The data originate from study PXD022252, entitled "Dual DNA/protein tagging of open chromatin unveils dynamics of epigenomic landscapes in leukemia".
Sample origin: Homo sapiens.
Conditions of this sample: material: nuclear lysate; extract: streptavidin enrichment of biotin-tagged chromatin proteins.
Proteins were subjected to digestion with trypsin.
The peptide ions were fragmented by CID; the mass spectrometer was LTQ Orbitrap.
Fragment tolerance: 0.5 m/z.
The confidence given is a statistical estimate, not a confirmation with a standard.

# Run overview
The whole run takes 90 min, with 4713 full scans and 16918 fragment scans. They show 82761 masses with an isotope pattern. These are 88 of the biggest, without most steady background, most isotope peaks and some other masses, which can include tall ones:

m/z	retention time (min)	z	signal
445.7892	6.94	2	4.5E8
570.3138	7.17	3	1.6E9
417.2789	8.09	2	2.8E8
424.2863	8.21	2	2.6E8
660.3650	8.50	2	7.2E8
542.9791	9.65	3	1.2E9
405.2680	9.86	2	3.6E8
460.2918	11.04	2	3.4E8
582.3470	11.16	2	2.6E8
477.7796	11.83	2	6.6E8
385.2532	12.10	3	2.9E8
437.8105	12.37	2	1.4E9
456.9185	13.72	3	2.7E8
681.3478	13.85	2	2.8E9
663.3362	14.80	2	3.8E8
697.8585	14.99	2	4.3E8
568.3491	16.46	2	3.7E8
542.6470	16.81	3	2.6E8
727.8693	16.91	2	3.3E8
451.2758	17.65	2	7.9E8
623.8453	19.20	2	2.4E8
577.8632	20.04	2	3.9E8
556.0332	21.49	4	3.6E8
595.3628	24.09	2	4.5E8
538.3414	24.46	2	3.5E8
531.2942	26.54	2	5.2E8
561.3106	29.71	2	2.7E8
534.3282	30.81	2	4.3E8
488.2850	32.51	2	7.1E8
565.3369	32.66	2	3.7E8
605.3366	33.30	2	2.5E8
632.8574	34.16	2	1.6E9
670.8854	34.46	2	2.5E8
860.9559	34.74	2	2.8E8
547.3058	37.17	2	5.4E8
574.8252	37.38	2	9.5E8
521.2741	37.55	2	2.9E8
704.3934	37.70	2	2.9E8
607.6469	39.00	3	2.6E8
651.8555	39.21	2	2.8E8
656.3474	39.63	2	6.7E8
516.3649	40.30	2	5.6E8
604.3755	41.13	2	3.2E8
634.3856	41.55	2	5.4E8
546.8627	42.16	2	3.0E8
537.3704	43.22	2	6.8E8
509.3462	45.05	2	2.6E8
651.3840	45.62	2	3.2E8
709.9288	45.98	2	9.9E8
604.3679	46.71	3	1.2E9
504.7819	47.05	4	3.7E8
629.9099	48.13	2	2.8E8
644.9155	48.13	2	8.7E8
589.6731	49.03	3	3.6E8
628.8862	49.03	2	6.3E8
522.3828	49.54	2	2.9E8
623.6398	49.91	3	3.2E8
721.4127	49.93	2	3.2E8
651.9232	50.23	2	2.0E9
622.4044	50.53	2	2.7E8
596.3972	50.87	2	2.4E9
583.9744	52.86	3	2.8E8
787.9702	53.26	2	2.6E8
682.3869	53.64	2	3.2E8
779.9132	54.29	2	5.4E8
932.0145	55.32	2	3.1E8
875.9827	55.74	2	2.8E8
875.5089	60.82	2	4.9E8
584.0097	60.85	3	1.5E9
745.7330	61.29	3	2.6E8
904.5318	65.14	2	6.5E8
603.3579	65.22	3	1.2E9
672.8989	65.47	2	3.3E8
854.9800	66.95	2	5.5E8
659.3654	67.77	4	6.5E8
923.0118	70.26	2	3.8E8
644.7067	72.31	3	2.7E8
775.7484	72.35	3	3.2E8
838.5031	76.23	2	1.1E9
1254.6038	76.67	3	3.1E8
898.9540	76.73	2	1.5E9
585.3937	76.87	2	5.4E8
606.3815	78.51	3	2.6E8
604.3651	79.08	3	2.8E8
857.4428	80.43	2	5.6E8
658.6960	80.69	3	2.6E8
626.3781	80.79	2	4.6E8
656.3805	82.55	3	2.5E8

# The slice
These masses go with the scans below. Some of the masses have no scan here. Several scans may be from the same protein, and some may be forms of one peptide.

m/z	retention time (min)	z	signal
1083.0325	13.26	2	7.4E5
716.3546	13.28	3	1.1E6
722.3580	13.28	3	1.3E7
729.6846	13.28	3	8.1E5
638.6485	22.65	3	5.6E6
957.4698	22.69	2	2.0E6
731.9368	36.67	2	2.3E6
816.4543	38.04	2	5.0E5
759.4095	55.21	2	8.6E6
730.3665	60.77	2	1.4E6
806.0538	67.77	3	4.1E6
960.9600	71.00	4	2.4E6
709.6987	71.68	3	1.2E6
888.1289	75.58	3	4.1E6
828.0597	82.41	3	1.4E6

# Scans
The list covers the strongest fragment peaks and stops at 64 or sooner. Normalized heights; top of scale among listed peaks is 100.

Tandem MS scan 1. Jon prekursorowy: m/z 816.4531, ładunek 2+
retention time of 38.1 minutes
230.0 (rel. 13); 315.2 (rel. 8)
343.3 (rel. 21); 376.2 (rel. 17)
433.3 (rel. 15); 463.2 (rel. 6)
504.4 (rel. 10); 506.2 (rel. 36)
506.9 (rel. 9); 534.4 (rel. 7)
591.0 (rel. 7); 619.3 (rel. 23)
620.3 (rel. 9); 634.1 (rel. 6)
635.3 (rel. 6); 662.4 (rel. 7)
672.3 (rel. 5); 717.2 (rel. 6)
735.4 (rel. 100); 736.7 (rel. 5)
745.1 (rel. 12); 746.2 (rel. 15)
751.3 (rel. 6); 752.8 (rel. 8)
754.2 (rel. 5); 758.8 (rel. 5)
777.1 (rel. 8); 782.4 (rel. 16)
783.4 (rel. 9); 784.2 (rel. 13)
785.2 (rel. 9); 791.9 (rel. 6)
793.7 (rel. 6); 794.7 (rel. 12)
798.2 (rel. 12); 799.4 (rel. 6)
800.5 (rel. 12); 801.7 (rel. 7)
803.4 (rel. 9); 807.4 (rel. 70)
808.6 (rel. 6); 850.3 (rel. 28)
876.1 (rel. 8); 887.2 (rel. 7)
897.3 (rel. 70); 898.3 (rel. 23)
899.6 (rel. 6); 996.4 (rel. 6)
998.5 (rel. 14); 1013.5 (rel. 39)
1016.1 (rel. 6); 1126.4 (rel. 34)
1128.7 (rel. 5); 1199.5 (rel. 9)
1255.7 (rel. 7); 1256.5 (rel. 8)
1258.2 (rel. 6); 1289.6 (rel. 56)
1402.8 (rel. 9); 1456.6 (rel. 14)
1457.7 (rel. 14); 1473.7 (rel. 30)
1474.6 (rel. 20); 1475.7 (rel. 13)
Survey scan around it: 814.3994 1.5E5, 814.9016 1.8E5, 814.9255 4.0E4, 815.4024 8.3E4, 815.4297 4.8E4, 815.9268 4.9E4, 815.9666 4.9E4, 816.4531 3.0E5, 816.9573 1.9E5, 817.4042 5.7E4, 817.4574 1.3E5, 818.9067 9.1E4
Proposed sequence: (+229.16)-IYLYDTSNGK(+229.16)
ID confidence: 99%
From: Tudor and KH domain-containing protein (TDRKH, Q9Y2W6)
Assigned peaks: 315.2 is a1 | 343.3 is b1 | 376.2 is y1 | 433.3 is y2 | 506.2 is b2 | 619.3 is b3 | 620.3 is b3 iso1 | 634.1 is y4 | 717.2 is y5-H2O | 735.4 is y5 | 754.2 is a4 | 782.4 is b4 | 783.4 is b4 iso1 | 807.4 is parent-H2O++ | 850.3 is y6 | 897.3 is b5 | 898.3 is b5 iso1 | 996.4 is y7-NH3 | 998.5 is b6 | 1013.5 is y7 | 1126.4 is y8 | 1199.5 is b8 | 1256.5 is b9 | 1289.6 is y9

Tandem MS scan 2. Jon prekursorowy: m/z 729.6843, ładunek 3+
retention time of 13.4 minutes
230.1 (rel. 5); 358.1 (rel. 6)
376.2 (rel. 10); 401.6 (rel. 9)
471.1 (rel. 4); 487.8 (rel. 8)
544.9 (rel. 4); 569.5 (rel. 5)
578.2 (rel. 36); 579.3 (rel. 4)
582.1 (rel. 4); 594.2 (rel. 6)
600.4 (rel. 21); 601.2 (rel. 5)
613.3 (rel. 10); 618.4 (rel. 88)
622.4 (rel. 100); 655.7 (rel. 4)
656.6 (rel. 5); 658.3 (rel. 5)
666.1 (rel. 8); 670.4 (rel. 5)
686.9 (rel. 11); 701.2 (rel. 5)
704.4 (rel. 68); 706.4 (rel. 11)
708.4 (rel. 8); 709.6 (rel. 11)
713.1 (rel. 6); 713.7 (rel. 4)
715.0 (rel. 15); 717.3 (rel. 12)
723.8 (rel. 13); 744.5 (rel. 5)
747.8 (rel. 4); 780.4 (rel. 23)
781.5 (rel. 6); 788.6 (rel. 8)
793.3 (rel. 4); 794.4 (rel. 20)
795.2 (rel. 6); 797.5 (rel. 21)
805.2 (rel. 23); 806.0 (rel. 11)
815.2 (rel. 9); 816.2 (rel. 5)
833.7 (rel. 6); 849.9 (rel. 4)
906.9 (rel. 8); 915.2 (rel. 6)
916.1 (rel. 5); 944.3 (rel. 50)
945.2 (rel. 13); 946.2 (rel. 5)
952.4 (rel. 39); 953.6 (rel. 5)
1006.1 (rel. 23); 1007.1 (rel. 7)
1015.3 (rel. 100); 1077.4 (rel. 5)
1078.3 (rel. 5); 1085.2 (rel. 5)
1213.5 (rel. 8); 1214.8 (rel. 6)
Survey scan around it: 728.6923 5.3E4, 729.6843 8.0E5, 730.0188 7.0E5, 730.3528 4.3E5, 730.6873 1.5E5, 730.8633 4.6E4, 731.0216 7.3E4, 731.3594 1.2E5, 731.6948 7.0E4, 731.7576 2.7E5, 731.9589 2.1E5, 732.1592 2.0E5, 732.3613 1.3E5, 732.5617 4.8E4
Proposed sequence: (+229.16)-AGLESGAEPGDGDSDTTK(+229.16) plus a sodium ion in place of a proton (+21.982 Da), site not determined
ID confidence: 90%
From: H/ACA ribonucleoprotein complex subunit DKC1 (DKC1, O60832)
Assigned peaks: 376.2 is y1 | 401.6 is y5++ | 471.1 is b3 | 487.8 is y7++ | 578.2 is y3 | 579.3 is y3 iso1 | 582.1 is b4-H2O | 600.4 is b4 | 601.2 is b4 iso1 | 613.3 is y10-H2O++ | 622.4 is y10++ | 686.9 is y11++ | 723.8 is parent-H2O+++ | 794.4 is y14++ | 805.2 is b15++ | 815.2 is b7 | 816.2 is b7 iso1 | 915.2 is y16++ | 944.3 is b8 | 945.2 is b8 iso1 | 1213.5 is b11

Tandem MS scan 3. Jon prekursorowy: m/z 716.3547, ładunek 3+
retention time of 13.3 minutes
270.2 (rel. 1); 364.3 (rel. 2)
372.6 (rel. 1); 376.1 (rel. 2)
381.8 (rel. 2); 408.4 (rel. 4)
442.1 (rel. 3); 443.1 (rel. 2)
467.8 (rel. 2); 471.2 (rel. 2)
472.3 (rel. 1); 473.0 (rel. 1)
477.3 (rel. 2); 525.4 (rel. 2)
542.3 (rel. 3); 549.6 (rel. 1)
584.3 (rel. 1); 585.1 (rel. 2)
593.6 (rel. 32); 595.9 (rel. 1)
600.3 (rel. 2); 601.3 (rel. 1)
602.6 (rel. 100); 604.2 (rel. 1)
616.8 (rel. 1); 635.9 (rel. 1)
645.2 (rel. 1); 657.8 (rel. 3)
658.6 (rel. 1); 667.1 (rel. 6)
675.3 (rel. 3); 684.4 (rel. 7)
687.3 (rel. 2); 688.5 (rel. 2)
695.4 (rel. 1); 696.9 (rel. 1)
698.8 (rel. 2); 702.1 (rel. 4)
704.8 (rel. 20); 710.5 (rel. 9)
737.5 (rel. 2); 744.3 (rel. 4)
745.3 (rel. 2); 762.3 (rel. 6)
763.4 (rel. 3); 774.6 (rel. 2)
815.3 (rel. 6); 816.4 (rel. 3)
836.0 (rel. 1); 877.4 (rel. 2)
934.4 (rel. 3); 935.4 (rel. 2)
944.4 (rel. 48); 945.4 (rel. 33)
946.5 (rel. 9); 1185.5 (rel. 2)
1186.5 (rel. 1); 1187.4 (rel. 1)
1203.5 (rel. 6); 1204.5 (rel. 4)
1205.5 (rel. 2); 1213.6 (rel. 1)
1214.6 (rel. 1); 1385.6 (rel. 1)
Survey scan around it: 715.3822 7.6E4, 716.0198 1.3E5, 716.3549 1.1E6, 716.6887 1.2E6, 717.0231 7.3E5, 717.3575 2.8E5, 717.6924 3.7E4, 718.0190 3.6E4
Against scan 2, this peptide measures about 39.99 Da lighter. The peaks in common include scan 2's b4, b7 and b8. Shifted by that mass, divided by the ion's charge: that scan's y10++ to 602.6.
Proposed sequence: (+229.16)-AGLESGAEPGDGDSDT(-18.01)TK(+229.16)
ID confidence: 75%
Other contenders: (+229.16)-AGLESGAEPGDGDSD(-18.01)TTK(+229.16) (10%); (+229.16)-AGLESGAEPGDGDSDTT(-18.01)K(+229.16) (5%); anything else (10%)
The site of the modification is ambiguous.
From: H/ACA ribonucleoprotein complex subunit DKC1 (DKC1, O60832)
Assigned peaks for the leading candidate: 477.3 is y2 | 542.3 is y3-H2O | 593.6 is y10-H2O++ or y10-NH3++ | 600.3 is b4 | 602.6 is y10++ | 657.8 is y11-H2O++ | 675.3 is y4 | 684.4 is b13-H2O++ | 687.3 is b5 | 702.1 is y12++ | 710.5 is parent-H2O+++ | 762.3 is y5 | 763.4 is y5 iso1 | 815.3 is b7 | 816.4 is b7 iso1 | 934.4 is y7 | 935.4 is y7 iso1 | 944.4 is b8 | 945.4 is b8 iso1 | 1203.5 is y10 | 1204.5 is y10 iso1

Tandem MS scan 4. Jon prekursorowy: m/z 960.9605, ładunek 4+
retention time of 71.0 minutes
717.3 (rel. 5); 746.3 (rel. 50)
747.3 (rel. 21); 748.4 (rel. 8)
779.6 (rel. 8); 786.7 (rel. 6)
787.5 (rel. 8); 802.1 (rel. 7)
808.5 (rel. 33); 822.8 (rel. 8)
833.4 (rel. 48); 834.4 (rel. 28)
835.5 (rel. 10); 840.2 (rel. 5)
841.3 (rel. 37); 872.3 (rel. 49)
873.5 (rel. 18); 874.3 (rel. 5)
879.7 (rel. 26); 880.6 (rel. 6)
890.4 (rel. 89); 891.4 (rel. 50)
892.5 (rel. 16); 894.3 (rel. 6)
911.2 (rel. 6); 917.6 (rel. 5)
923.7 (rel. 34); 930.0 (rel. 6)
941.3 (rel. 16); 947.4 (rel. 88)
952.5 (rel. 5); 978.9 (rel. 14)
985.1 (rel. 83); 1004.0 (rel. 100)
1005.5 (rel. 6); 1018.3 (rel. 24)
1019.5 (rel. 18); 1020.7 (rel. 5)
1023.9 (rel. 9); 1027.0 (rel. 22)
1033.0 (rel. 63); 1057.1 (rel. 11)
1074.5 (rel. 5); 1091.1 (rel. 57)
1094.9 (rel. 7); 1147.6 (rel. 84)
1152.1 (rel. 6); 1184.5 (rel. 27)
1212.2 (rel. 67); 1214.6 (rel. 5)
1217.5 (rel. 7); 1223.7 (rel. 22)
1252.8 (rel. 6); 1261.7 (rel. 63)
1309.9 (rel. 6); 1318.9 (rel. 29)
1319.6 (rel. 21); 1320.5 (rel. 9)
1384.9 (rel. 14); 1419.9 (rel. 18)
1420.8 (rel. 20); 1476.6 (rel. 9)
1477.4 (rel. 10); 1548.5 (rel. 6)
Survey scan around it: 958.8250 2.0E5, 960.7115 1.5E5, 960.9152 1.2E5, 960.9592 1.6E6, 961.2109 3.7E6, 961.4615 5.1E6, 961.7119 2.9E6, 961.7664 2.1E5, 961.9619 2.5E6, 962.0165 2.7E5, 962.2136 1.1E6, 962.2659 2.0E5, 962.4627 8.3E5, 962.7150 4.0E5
Proposed sequence: (+229.16)-EMQVTEAPVTQEAVN(+0.98)GHGALEVDMALGSPEMDVR
ID confidence: 70%
Other contenders: (+229.16)-EMQVTEAPVTQ(+0.98)EAVNGHGALEVDMALGSPEMDVR (15%); anything else (15%)
The site of the modification is ambiguous.
From: DNA-directed RNA polymerase I subunit RPA34 (POLR1G, O15446)
Assigned peaks for the leading candidate: 717.3 is b4 | 746.3 is y6 | 747.3 is y6 iso1 | 833.4 is y7 | 834.4 is y7 iso1 | 890.4 is y8 | 891.4 is y8 iso1 | 947.4 is b6 | 1074.5 is y10 | 1147.6 is b20++ | 1214.6 is b9 | 1318.9 is b23++ | 1419.9 is b25++ | 1476.6 is b26++

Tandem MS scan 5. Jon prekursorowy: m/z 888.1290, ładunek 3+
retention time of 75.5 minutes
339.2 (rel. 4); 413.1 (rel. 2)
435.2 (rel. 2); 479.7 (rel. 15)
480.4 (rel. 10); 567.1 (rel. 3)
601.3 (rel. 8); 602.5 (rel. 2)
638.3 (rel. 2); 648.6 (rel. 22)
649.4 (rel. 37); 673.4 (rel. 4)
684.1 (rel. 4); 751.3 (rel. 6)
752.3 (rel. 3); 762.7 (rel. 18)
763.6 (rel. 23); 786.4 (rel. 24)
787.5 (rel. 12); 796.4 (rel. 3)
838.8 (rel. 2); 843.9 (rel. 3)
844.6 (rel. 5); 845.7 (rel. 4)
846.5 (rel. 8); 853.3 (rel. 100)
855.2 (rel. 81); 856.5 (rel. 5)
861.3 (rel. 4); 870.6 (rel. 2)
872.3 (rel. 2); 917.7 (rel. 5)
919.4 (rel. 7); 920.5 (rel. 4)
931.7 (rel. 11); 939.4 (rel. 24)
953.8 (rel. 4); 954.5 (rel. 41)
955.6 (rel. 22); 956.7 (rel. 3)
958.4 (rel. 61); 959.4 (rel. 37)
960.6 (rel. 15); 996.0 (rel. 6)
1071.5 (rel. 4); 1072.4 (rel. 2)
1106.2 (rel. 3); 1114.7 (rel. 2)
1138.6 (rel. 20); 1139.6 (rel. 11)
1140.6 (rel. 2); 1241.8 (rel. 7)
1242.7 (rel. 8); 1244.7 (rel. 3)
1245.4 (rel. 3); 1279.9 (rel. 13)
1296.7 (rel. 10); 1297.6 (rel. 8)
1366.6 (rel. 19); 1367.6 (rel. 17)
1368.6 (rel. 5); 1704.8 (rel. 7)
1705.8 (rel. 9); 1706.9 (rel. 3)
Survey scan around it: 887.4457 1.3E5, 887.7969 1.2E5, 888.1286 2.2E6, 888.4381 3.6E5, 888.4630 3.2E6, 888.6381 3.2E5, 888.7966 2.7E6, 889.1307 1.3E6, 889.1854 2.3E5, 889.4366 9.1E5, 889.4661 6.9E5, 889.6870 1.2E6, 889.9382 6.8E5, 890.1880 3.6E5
Proposed sequence: (+229.16)-AGSVELPAPSPMPQLPPDTLEMR
ID confidence: 90%
From: Ribonuclease P protein subunit p25-like protein (RPP25L, Q8N5L8)
Assigned peaks: 435.2 is y3 | 479.7 is y8++ | 648.6 is y11++ | 673.4 is b5 | 762.7 is y13++ | 786.4 is b6 | 787.5 is b6 iso1 | 796.4 is b14++ | 843.9 is b15-H2O++ | 853.3 is b15++ | 855.2 is y15++ | 861.3 is y7 | 939.4 is y17++ | 954.5 is b8 | 955.6 is b8 iso1 | 958.4 is y8 | 959.4 is y8 iso1 | 996.0 is y18++ | 1071.5 is y9 | 1072.4 is y9 iso1 | 1114.7 is b20++ | 1138.6 is b10 | 1139.6 is b10 iso1 | 1244.7 is b22++ | 1296.7 is y11 | 1297.6 is y11 iso1 | 1366.6 is b12 | 1367.6 is b12 iso1 | 1704.8 is b15 | 1705.8 is b15 iso1

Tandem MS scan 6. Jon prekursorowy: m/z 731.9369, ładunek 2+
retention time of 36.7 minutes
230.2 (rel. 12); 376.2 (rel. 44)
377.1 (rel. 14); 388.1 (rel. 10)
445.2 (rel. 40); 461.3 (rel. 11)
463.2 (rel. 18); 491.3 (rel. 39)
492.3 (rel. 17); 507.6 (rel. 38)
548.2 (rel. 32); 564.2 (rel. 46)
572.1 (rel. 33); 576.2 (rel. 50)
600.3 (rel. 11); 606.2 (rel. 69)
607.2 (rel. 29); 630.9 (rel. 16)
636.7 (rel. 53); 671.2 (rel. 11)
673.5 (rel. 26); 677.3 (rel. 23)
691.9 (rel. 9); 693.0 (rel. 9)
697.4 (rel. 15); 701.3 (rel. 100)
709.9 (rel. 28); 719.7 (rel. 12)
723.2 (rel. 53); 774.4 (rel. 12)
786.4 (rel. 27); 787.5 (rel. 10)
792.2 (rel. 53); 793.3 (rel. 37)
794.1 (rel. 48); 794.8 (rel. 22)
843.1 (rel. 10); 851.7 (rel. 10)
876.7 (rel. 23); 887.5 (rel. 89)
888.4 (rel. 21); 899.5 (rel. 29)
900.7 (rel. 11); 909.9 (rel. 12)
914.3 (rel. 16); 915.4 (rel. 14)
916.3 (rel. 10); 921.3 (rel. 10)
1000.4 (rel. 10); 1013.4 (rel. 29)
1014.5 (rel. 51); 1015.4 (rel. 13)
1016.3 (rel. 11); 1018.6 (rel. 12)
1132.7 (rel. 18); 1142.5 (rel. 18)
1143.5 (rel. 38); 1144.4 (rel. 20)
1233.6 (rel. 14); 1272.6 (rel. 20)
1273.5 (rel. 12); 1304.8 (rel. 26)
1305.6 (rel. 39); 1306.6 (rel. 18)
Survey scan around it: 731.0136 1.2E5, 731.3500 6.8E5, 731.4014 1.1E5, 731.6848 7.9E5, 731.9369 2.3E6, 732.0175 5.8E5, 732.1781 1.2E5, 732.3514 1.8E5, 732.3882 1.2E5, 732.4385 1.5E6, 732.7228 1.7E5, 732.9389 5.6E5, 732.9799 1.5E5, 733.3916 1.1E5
Proposed sequence: (+229.16)-TNMPIITSK(+229.16)
ID confidence: 99%
From: tRNA-splicing endonuclease subunit Sen2 (TSEN2, Q8NCE0)
Assigned peaks: 376.2 is y1 | 377.1 is y1 iso1 | 445.2 is b2 | 463.2 is y2 | 548.2 is a3 | 564.2 is y3 | 576.2 is b3 | 677.3 is y4 | 723.2 is parent-H2O++ | 786.4 is b5 | 787.5 is b5 iso1 | 887.5 is y6 | 888.4 is y6 iso1 | 899.5 is b6 | 1000.4 is b7 | 1018.6 is y7 | 1132.7 is y8

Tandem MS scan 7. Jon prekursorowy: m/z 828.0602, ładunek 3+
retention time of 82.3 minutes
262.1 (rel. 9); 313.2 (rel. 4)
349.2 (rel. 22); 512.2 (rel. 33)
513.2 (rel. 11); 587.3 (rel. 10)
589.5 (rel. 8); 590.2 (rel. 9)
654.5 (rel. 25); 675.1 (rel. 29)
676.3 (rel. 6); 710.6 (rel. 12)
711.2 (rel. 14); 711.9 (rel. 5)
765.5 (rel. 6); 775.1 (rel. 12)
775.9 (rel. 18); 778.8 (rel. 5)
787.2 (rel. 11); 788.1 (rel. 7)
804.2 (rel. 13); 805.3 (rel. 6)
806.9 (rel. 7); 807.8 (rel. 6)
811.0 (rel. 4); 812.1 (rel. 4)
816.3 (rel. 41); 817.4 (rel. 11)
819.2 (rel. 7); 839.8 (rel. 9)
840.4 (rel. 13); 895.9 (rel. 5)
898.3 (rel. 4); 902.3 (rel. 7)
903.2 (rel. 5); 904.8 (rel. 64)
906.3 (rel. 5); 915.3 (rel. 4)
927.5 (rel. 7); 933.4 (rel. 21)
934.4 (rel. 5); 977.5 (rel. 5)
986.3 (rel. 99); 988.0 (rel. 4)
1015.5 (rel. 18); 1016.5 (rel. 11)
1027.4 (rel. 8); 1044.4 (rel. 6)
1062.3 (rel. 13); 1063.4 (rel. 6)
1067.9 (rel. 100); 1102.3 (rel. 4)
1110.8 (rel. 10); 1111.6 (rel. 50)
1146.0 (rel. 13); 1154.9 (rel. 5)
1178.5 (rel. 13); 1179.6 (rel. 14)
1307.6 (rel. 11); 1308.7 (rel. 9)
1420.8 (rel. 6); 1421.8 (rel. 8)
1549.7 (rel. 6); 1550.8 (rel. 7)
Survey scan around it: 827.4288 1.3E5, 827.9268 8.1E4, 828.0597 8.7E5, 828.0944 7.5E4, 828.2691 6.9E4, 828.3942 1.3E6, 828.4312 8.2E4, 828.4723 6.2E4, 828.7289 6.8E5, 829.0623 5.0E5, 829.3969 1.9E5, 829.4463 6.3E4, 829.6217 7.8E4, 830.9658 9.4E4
Proposed sequence: (+229.16)-DEISIDLYELEEEYYSSR
ID confidence: 99%
From: Isoform Surf5A of Mediator of RNA polymerase II transcription subunit 22 (MED22, Q15528-2)
Assigned peaks: 262.1 is y2 | 349.2 is y3 | 512.2 is y4 | 513.2 is y4 iso1 | 587.3 is b3 | 654.5 is b9++ | 675.1 is y5 | 676.3 is y5 iso1 | 711.2 is b10++ | 775.1 is b11++ | 787.2 is b5 or y6-NH3 | 804.2 is y6 | 805.3 is y6 iso1 | 902.3 is b6 | 903.2 is b6 iso1 | 904.8 is y14++ or b13++ | 915.3 is y7-H2O | 933.4 is y7 | 934.4 is y7 iso1 | 986.3 is b14++ | 1015.5 is b7 | 1016.5 is b7 iso1 | 1044.4 is y8-H2O | 1062.3 is y8 | 1063.4 is y8 iso1 | 1067.9 is b15++ | 1110.8 is b16++ | 1178.5 is b8 | 1307.6 is b9 | 1308.7 is b9 iso1 | 1420.8 is b10 | 1549.7 is b11 | 1550.8 is b11 iso1

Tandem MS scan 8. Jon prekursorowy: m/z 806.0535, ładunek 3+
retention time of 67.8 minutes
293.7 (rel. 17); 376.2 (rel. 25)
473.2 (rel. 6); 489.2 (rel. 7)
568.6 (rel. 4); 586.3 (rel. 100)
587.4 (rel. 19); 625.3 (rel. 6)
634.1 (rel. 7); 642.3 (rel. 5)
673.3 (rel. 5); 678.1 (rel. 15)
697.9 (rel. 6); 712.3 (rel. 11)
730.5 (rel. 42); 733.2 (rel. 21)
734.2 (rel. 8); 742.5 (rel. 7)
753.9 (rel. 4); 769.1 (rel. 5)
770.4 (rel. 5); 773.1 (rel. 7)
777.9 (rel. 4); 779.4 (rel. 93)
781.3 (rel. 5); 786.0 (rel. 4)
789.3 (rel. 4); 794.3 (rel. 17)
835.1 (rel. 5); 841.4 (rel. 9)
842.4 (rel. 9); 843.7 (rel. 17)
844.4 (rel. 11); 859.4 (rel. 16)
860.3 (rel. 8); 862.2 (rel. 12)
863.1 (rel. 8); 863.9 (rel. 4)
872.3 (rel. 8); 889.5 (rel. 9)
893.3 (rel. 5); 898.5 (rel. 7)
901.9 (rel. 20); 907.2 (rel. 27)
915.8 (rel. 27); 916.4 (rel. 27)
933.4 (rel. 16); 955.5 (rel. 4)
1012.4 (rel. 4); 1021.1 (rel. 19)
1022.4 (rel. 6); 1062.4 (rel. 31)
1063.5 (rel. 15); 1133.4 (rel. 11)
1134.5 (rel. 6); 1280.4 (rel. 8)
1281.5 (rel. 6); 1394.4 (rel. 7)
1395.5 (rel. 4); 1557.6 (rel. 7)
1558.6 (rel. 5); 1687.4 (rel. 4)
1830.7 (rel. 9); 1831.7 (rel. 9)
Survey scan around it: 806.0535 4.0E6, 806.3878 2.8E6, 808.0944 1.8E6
Proposed sequence: (+229.16)-IENSSWSM(+15.99)TFEERENRR
ID confidence: 90%
From: Rab GTPase-activating protein 1-like, isoform 10 (RABGAP1L, B7ZAP0)
Assigned peaks: 293.7 is b3++ | 568.6 is y8++ | 586.3 is b3 | 587.4 is b3 iso1 | 673.3 is b4 | 712.3 is y5-H2O | 730.5 is y5 | 742.5 is b5-H2O | 770.4 is b11-H2O++ | 779.4 is b11++ | 835.1 is b12-H2O++ | 841.4 is y6-H2O | 842.4 is y6-NH3 | 843.7 is b12++ | 859.4 is y6 | 860.3 is y6 iso1 | 872.3 is y13++ | 907.2 is y14-H2O++ or y14-NH3++ | 916.4 is y14++ | 1557.6 is b11 | 1558.6 is b11 iso1 | 1830.7 is y14 | 1831.7 is y14 iso1

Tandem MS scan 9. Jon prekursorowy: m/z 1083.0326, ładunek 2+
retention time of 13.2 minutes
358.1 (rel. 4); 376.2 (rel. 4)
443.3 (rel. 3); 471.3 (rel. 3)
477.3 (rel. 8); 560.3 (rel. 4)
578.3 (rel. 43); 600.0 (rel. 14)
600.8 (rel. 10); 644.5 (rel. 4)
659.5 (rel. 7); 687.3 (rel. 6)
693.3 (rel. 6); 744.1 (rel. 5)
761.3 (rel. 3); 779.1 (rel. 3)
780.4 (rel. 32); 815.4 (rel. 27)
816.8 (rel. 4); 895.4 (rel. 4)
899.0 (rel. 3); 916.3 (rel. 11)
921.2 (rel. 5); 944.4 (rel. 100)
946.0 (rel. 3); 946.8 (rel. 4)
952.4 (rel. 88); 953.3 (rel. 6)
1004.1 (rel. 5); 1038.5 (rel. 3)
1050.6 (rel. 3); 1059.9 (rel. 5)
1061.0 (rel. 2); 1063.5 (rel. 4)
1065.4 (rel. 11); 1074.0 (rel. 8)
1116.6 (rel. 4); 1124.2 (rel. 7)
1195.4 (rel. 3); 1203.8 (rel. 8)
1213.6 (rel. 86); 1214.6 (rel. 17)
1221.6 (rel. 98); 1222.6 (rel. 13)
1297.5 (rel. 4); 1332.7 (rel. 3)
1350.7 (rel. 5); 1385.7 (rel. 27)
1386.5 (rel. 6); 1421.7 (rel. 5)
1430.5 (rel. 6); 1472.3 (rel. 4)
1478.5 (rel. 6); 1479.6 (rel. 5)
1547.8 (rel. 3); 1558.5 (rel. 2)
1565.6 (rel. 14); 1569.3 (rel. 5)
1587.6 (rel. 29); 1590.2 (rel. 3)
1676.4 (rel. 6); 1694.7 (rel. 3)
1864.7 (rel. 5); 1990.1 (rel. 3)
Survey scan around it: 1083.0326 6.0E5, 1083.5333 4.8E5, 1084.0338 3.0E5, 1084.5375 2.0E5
Against scan 2, this peptide measures about 21.98 Da lighter. Shared peaks include that scan's b3, b4, b7, b8, b11, y1 and y3.
Proposed sequence: (+229.16)-AGLESGAEPGDGDSDTTK(+229.16)
ID confidence: 99%
From: H/ACA ribonucleoprotein complex subunit DKC1 (DKC1, O60832)
Assigned peaks: 376.2 is y1 | 443.3 is a3 | 471.3 is b3 | 477.3 is y2 | 560.3 is y3-H2O | 578.3 is y3 | 600.0 is b4 | 659.5 is a5 | 687.3 is b5 | 693.3 is y4 | 780.4 is y5 | 815.4 is b7 | 895.4 is y6 | 916.3 is a8 | 944.4 is b8 | 952.4 is y7 | 953.3 is y7 iso1 | 1074.0 is parent-H2O++ | 1195.4 is b11-H2O | 1213.6 is b11 | 1214.6 is b11 iso1 | 1221.6 is y10 | 1222.6 is y10 iso1 | 1332.7 is y11-H2O | 1350.7 is y11 | 1385.7 is b13 | 1421.7 is y12 | 1478.5 is y13 | 1479.6 is y13 iso1 | 1547.8 is y14-H2O | 1565.6 is y14 | 1587.6 is b15 | 1694.7 is y15 | 1864.7 is y17

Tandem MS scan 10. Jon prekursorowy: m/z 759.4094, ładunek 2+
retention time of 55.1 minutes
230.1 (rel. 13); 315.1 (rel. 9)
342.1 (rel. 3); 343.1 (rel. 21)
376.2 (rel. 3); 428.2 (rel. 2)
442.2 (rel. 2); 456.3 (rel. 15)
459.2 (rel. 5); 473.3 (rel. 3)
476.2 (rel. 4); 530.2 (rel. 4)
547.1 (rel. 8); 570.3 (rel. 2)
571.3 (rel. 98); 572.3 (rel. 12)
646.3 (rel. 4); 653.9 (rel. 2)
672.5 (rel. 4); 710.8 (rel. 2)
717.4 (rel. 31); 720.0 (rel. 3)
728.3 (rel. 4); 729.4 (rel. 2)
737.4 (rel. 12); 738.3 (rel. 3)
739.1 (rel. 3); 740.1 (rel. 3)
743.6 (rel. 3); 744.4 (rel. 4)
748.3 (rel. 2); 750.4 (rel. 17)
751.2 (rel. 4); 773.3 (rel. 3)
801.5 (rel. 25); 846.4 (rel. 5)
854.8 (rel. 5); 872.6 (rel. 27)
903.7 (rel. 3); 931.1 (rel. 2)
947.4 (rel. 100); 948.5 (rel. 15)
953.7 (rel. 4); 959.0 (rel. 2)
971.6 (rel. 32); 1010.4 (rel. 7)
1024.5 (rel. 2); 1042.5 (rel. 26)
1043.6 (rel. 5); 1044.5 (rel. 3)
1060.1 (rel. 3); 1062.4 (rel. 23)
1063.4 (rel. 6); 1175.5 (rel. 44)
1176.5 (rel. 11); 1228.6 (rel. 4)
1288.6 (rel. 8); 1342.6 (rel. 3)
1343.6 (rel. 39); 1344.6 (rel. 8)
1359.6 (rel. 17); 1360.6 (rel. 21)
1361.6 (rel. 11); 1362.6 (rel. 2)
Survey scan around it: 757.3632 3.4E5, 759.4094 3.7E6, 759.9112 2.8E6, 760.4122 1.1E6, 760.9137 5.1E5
Proposed sequence: (+229.16)-ILDTEAVAWDR
ID confidence: 99%
From: DNA ligase 1 (LIG1, P18858)
Assigned peaks: 315.1 is a1 | 343.1 is b1 | 428.2 is a2 | 456.3 is b2 | 459.2 is y3-NH3 | 476.2 is y3 | 530.2 is y4-NH3 | 547.1 is y4 | 571.3 is b3 | 572.3 is b3 iso1 | 646.3 is y5 | 672.5 is b4 | 717.4 is y6 | 750.4 is parent-H2O++ | 801.5 is b5 | 846.4 is y7 | 947.4 is y8 | 948.5 is y8 iso1 | 971.6 is b7 | 1024.5 is b8-H2O | 1042.5 is b8 | 1043.6 is b8 iso1 | 1062.4 is y9 | 1063.4 is y9 iso1 | 1175.5 is y10 | 1176.5 is y10 iso1 | 1228.6 is b9 | 1343.6 is b10 | 1344.6 is b10 iso1

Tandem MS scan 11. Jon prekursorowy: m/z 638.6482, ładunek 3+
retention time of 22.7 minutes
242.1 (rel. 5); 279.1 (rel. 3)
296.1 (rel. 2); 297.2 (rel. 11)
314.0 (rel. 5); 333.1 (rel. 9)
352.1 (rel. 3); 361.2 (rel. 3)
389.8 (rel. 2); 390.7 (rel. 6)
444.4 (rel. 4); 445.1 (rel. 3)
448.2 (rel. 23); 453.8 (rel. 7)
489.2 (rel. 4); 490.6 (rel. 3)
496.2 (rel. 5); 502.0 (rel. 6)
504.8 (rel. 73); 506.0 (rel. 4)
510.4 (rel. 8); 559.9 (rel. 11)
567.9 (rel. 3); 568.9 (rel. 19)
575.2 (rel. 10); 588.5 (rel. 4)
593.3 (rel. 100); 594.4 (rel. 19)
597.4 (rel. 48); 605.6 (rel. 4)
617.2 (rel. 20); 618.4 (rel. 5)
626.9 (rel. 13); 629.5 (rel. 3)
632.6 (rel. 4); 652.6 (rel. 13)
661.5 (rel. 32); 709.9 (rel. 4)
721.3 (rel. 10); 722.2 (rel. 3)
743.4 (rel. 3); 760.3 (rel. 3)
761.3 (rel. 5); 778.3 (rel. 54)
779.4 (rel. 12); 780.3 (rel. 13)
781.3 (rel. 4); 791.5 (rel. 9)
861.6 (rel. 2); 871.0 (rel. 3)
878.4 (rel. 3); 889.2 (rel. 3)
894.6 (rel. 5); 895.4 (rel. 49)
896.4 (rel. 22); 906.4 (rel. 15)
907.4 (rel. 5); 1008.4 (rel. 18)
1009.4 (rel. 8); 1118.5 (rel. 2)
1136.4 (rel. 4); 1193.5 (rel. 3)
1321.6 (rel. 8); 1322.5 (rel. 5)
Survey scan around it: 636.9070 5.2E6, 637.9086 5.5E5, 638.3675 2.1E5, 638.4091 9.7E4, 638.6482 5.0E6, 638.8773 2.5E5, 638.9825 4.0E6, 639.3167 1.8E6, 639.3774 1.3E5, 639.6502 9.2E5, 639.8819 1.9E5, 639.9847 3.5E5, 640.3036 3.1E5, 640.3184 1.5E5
Proposed sequence: (+229.16)-MQQYDLQGQPYGTR
ID confidence: 99%
From: BOS complex subunit NCLN (NCLN, Q969V3)
Assigned peaks: 297.2 is y5++ | 333.1 is y3 | 361.2 is b1 | 389.8 is y7++ | 448.2 is b5++ | 453.8 is y8++ | 489.2 is b2 | 496.2 is y4 | 504.8 is b6++ | 510.4 is y9++ | 559.9 is b7-H2O++ | 567.9 is y10++ | 568.9 is b7++ | 575.2 is y5-H2O | 593.3 is y5 | 594.4 is y5 iso1 | 597.4 is b8++ | 617.2 is b3 | 652.6 is b9-H2O++ | 661.5 is b9++ | 709.9 is b10++ | 721.3 is y6 | 722.2 is y6 iso1 | 760.3 is y7-H2O | 761.3 is y7-NH3 | 778.3 is y7 | 779.4 is y7 iso1 | 780.3 is b4 | 781.3 is b4 iso1 | 791.5 is b11++ | 878.4 is b5-NH3 | 895.4 is b5 | 896.4 is b5 iso1 | 906.4 is y8 | 907.4 is y8 iso1 | 1008.4 is b6 | 1009.4 is b6 iso1 | 1118.5 is b7-H2O | 1136.4 is b7 | 1193.5 is b8 | 1321.6 is b9 | 1322.5 is b9 iso1

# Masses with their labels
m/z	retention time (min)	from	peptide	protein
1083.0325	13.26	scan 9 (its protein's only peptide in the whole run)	(+229.16)-AGLESGAEPGDGDSDTTK(+229.16)	DKC1 (rests on one peptide)
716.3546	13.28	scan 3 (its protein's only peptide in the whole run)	(+229.16)-AGLESGAEPGDGDSDT(-18.01)TK(+229.16) (site uncertain)	DKC1 (rests on one peptide)
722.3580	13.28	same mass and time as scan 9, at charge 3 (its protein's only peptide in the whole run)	(+229.16)-AGLESGAEPGDGDSDTTK(+229.16)	DKC1 (rests on one peptide)
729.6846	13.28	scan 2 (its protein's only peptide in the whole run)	(+229.16)-AGLESGAEPGDGDSDTTK(+229.16) and a sodium ion in place of a proton (+21.982 Da), position not fixed by the fragments	DKC1 (rests on one peptide)
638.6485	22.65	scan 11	(+229.16)-MQQYDLQGQPYGTR	NCLN
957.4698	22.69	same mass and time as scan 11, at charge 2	(+229.16)-MQQYDLQGQPYGTR	NCLN
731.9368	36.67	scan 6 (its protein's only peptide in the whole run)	(+229.16)-TNMPIITSK(+229.16)	TSEN2 (rests on one peptide)
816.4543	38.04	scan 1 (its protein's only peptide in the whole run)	(+229.16)-IYLYDTSNGK(+229.16)	TDRKH (rests on one peptide)
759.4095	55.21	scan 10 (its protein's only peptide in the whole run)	(+229.16)-ILDTEAVAWDR	LIG1 (rests on one peptide)
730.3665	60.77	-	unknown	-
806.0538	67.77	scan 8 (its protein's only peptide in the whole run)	(+229.16)-IENSSWSM(+15.99)TFEERENRR	RABGAP1L (rests on one peptide)
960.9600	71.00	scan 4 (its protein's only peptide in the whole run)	(+229.16)-EMQVTEAPVTQEAVN(+0.98)GHGALEVDMALGSPEMDVR (site uncertain)	POLR1G (rests on one peptide)
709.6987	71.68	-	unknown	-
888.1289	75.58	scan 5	(+229.16)-AGSVELPAPSPMPQLPPDTLEMR	RPP25L
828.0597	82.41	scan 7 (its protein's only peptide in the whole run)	(+229.16)-DEISIDLYELEEEYYSSR	MED22 (rests on one peptide)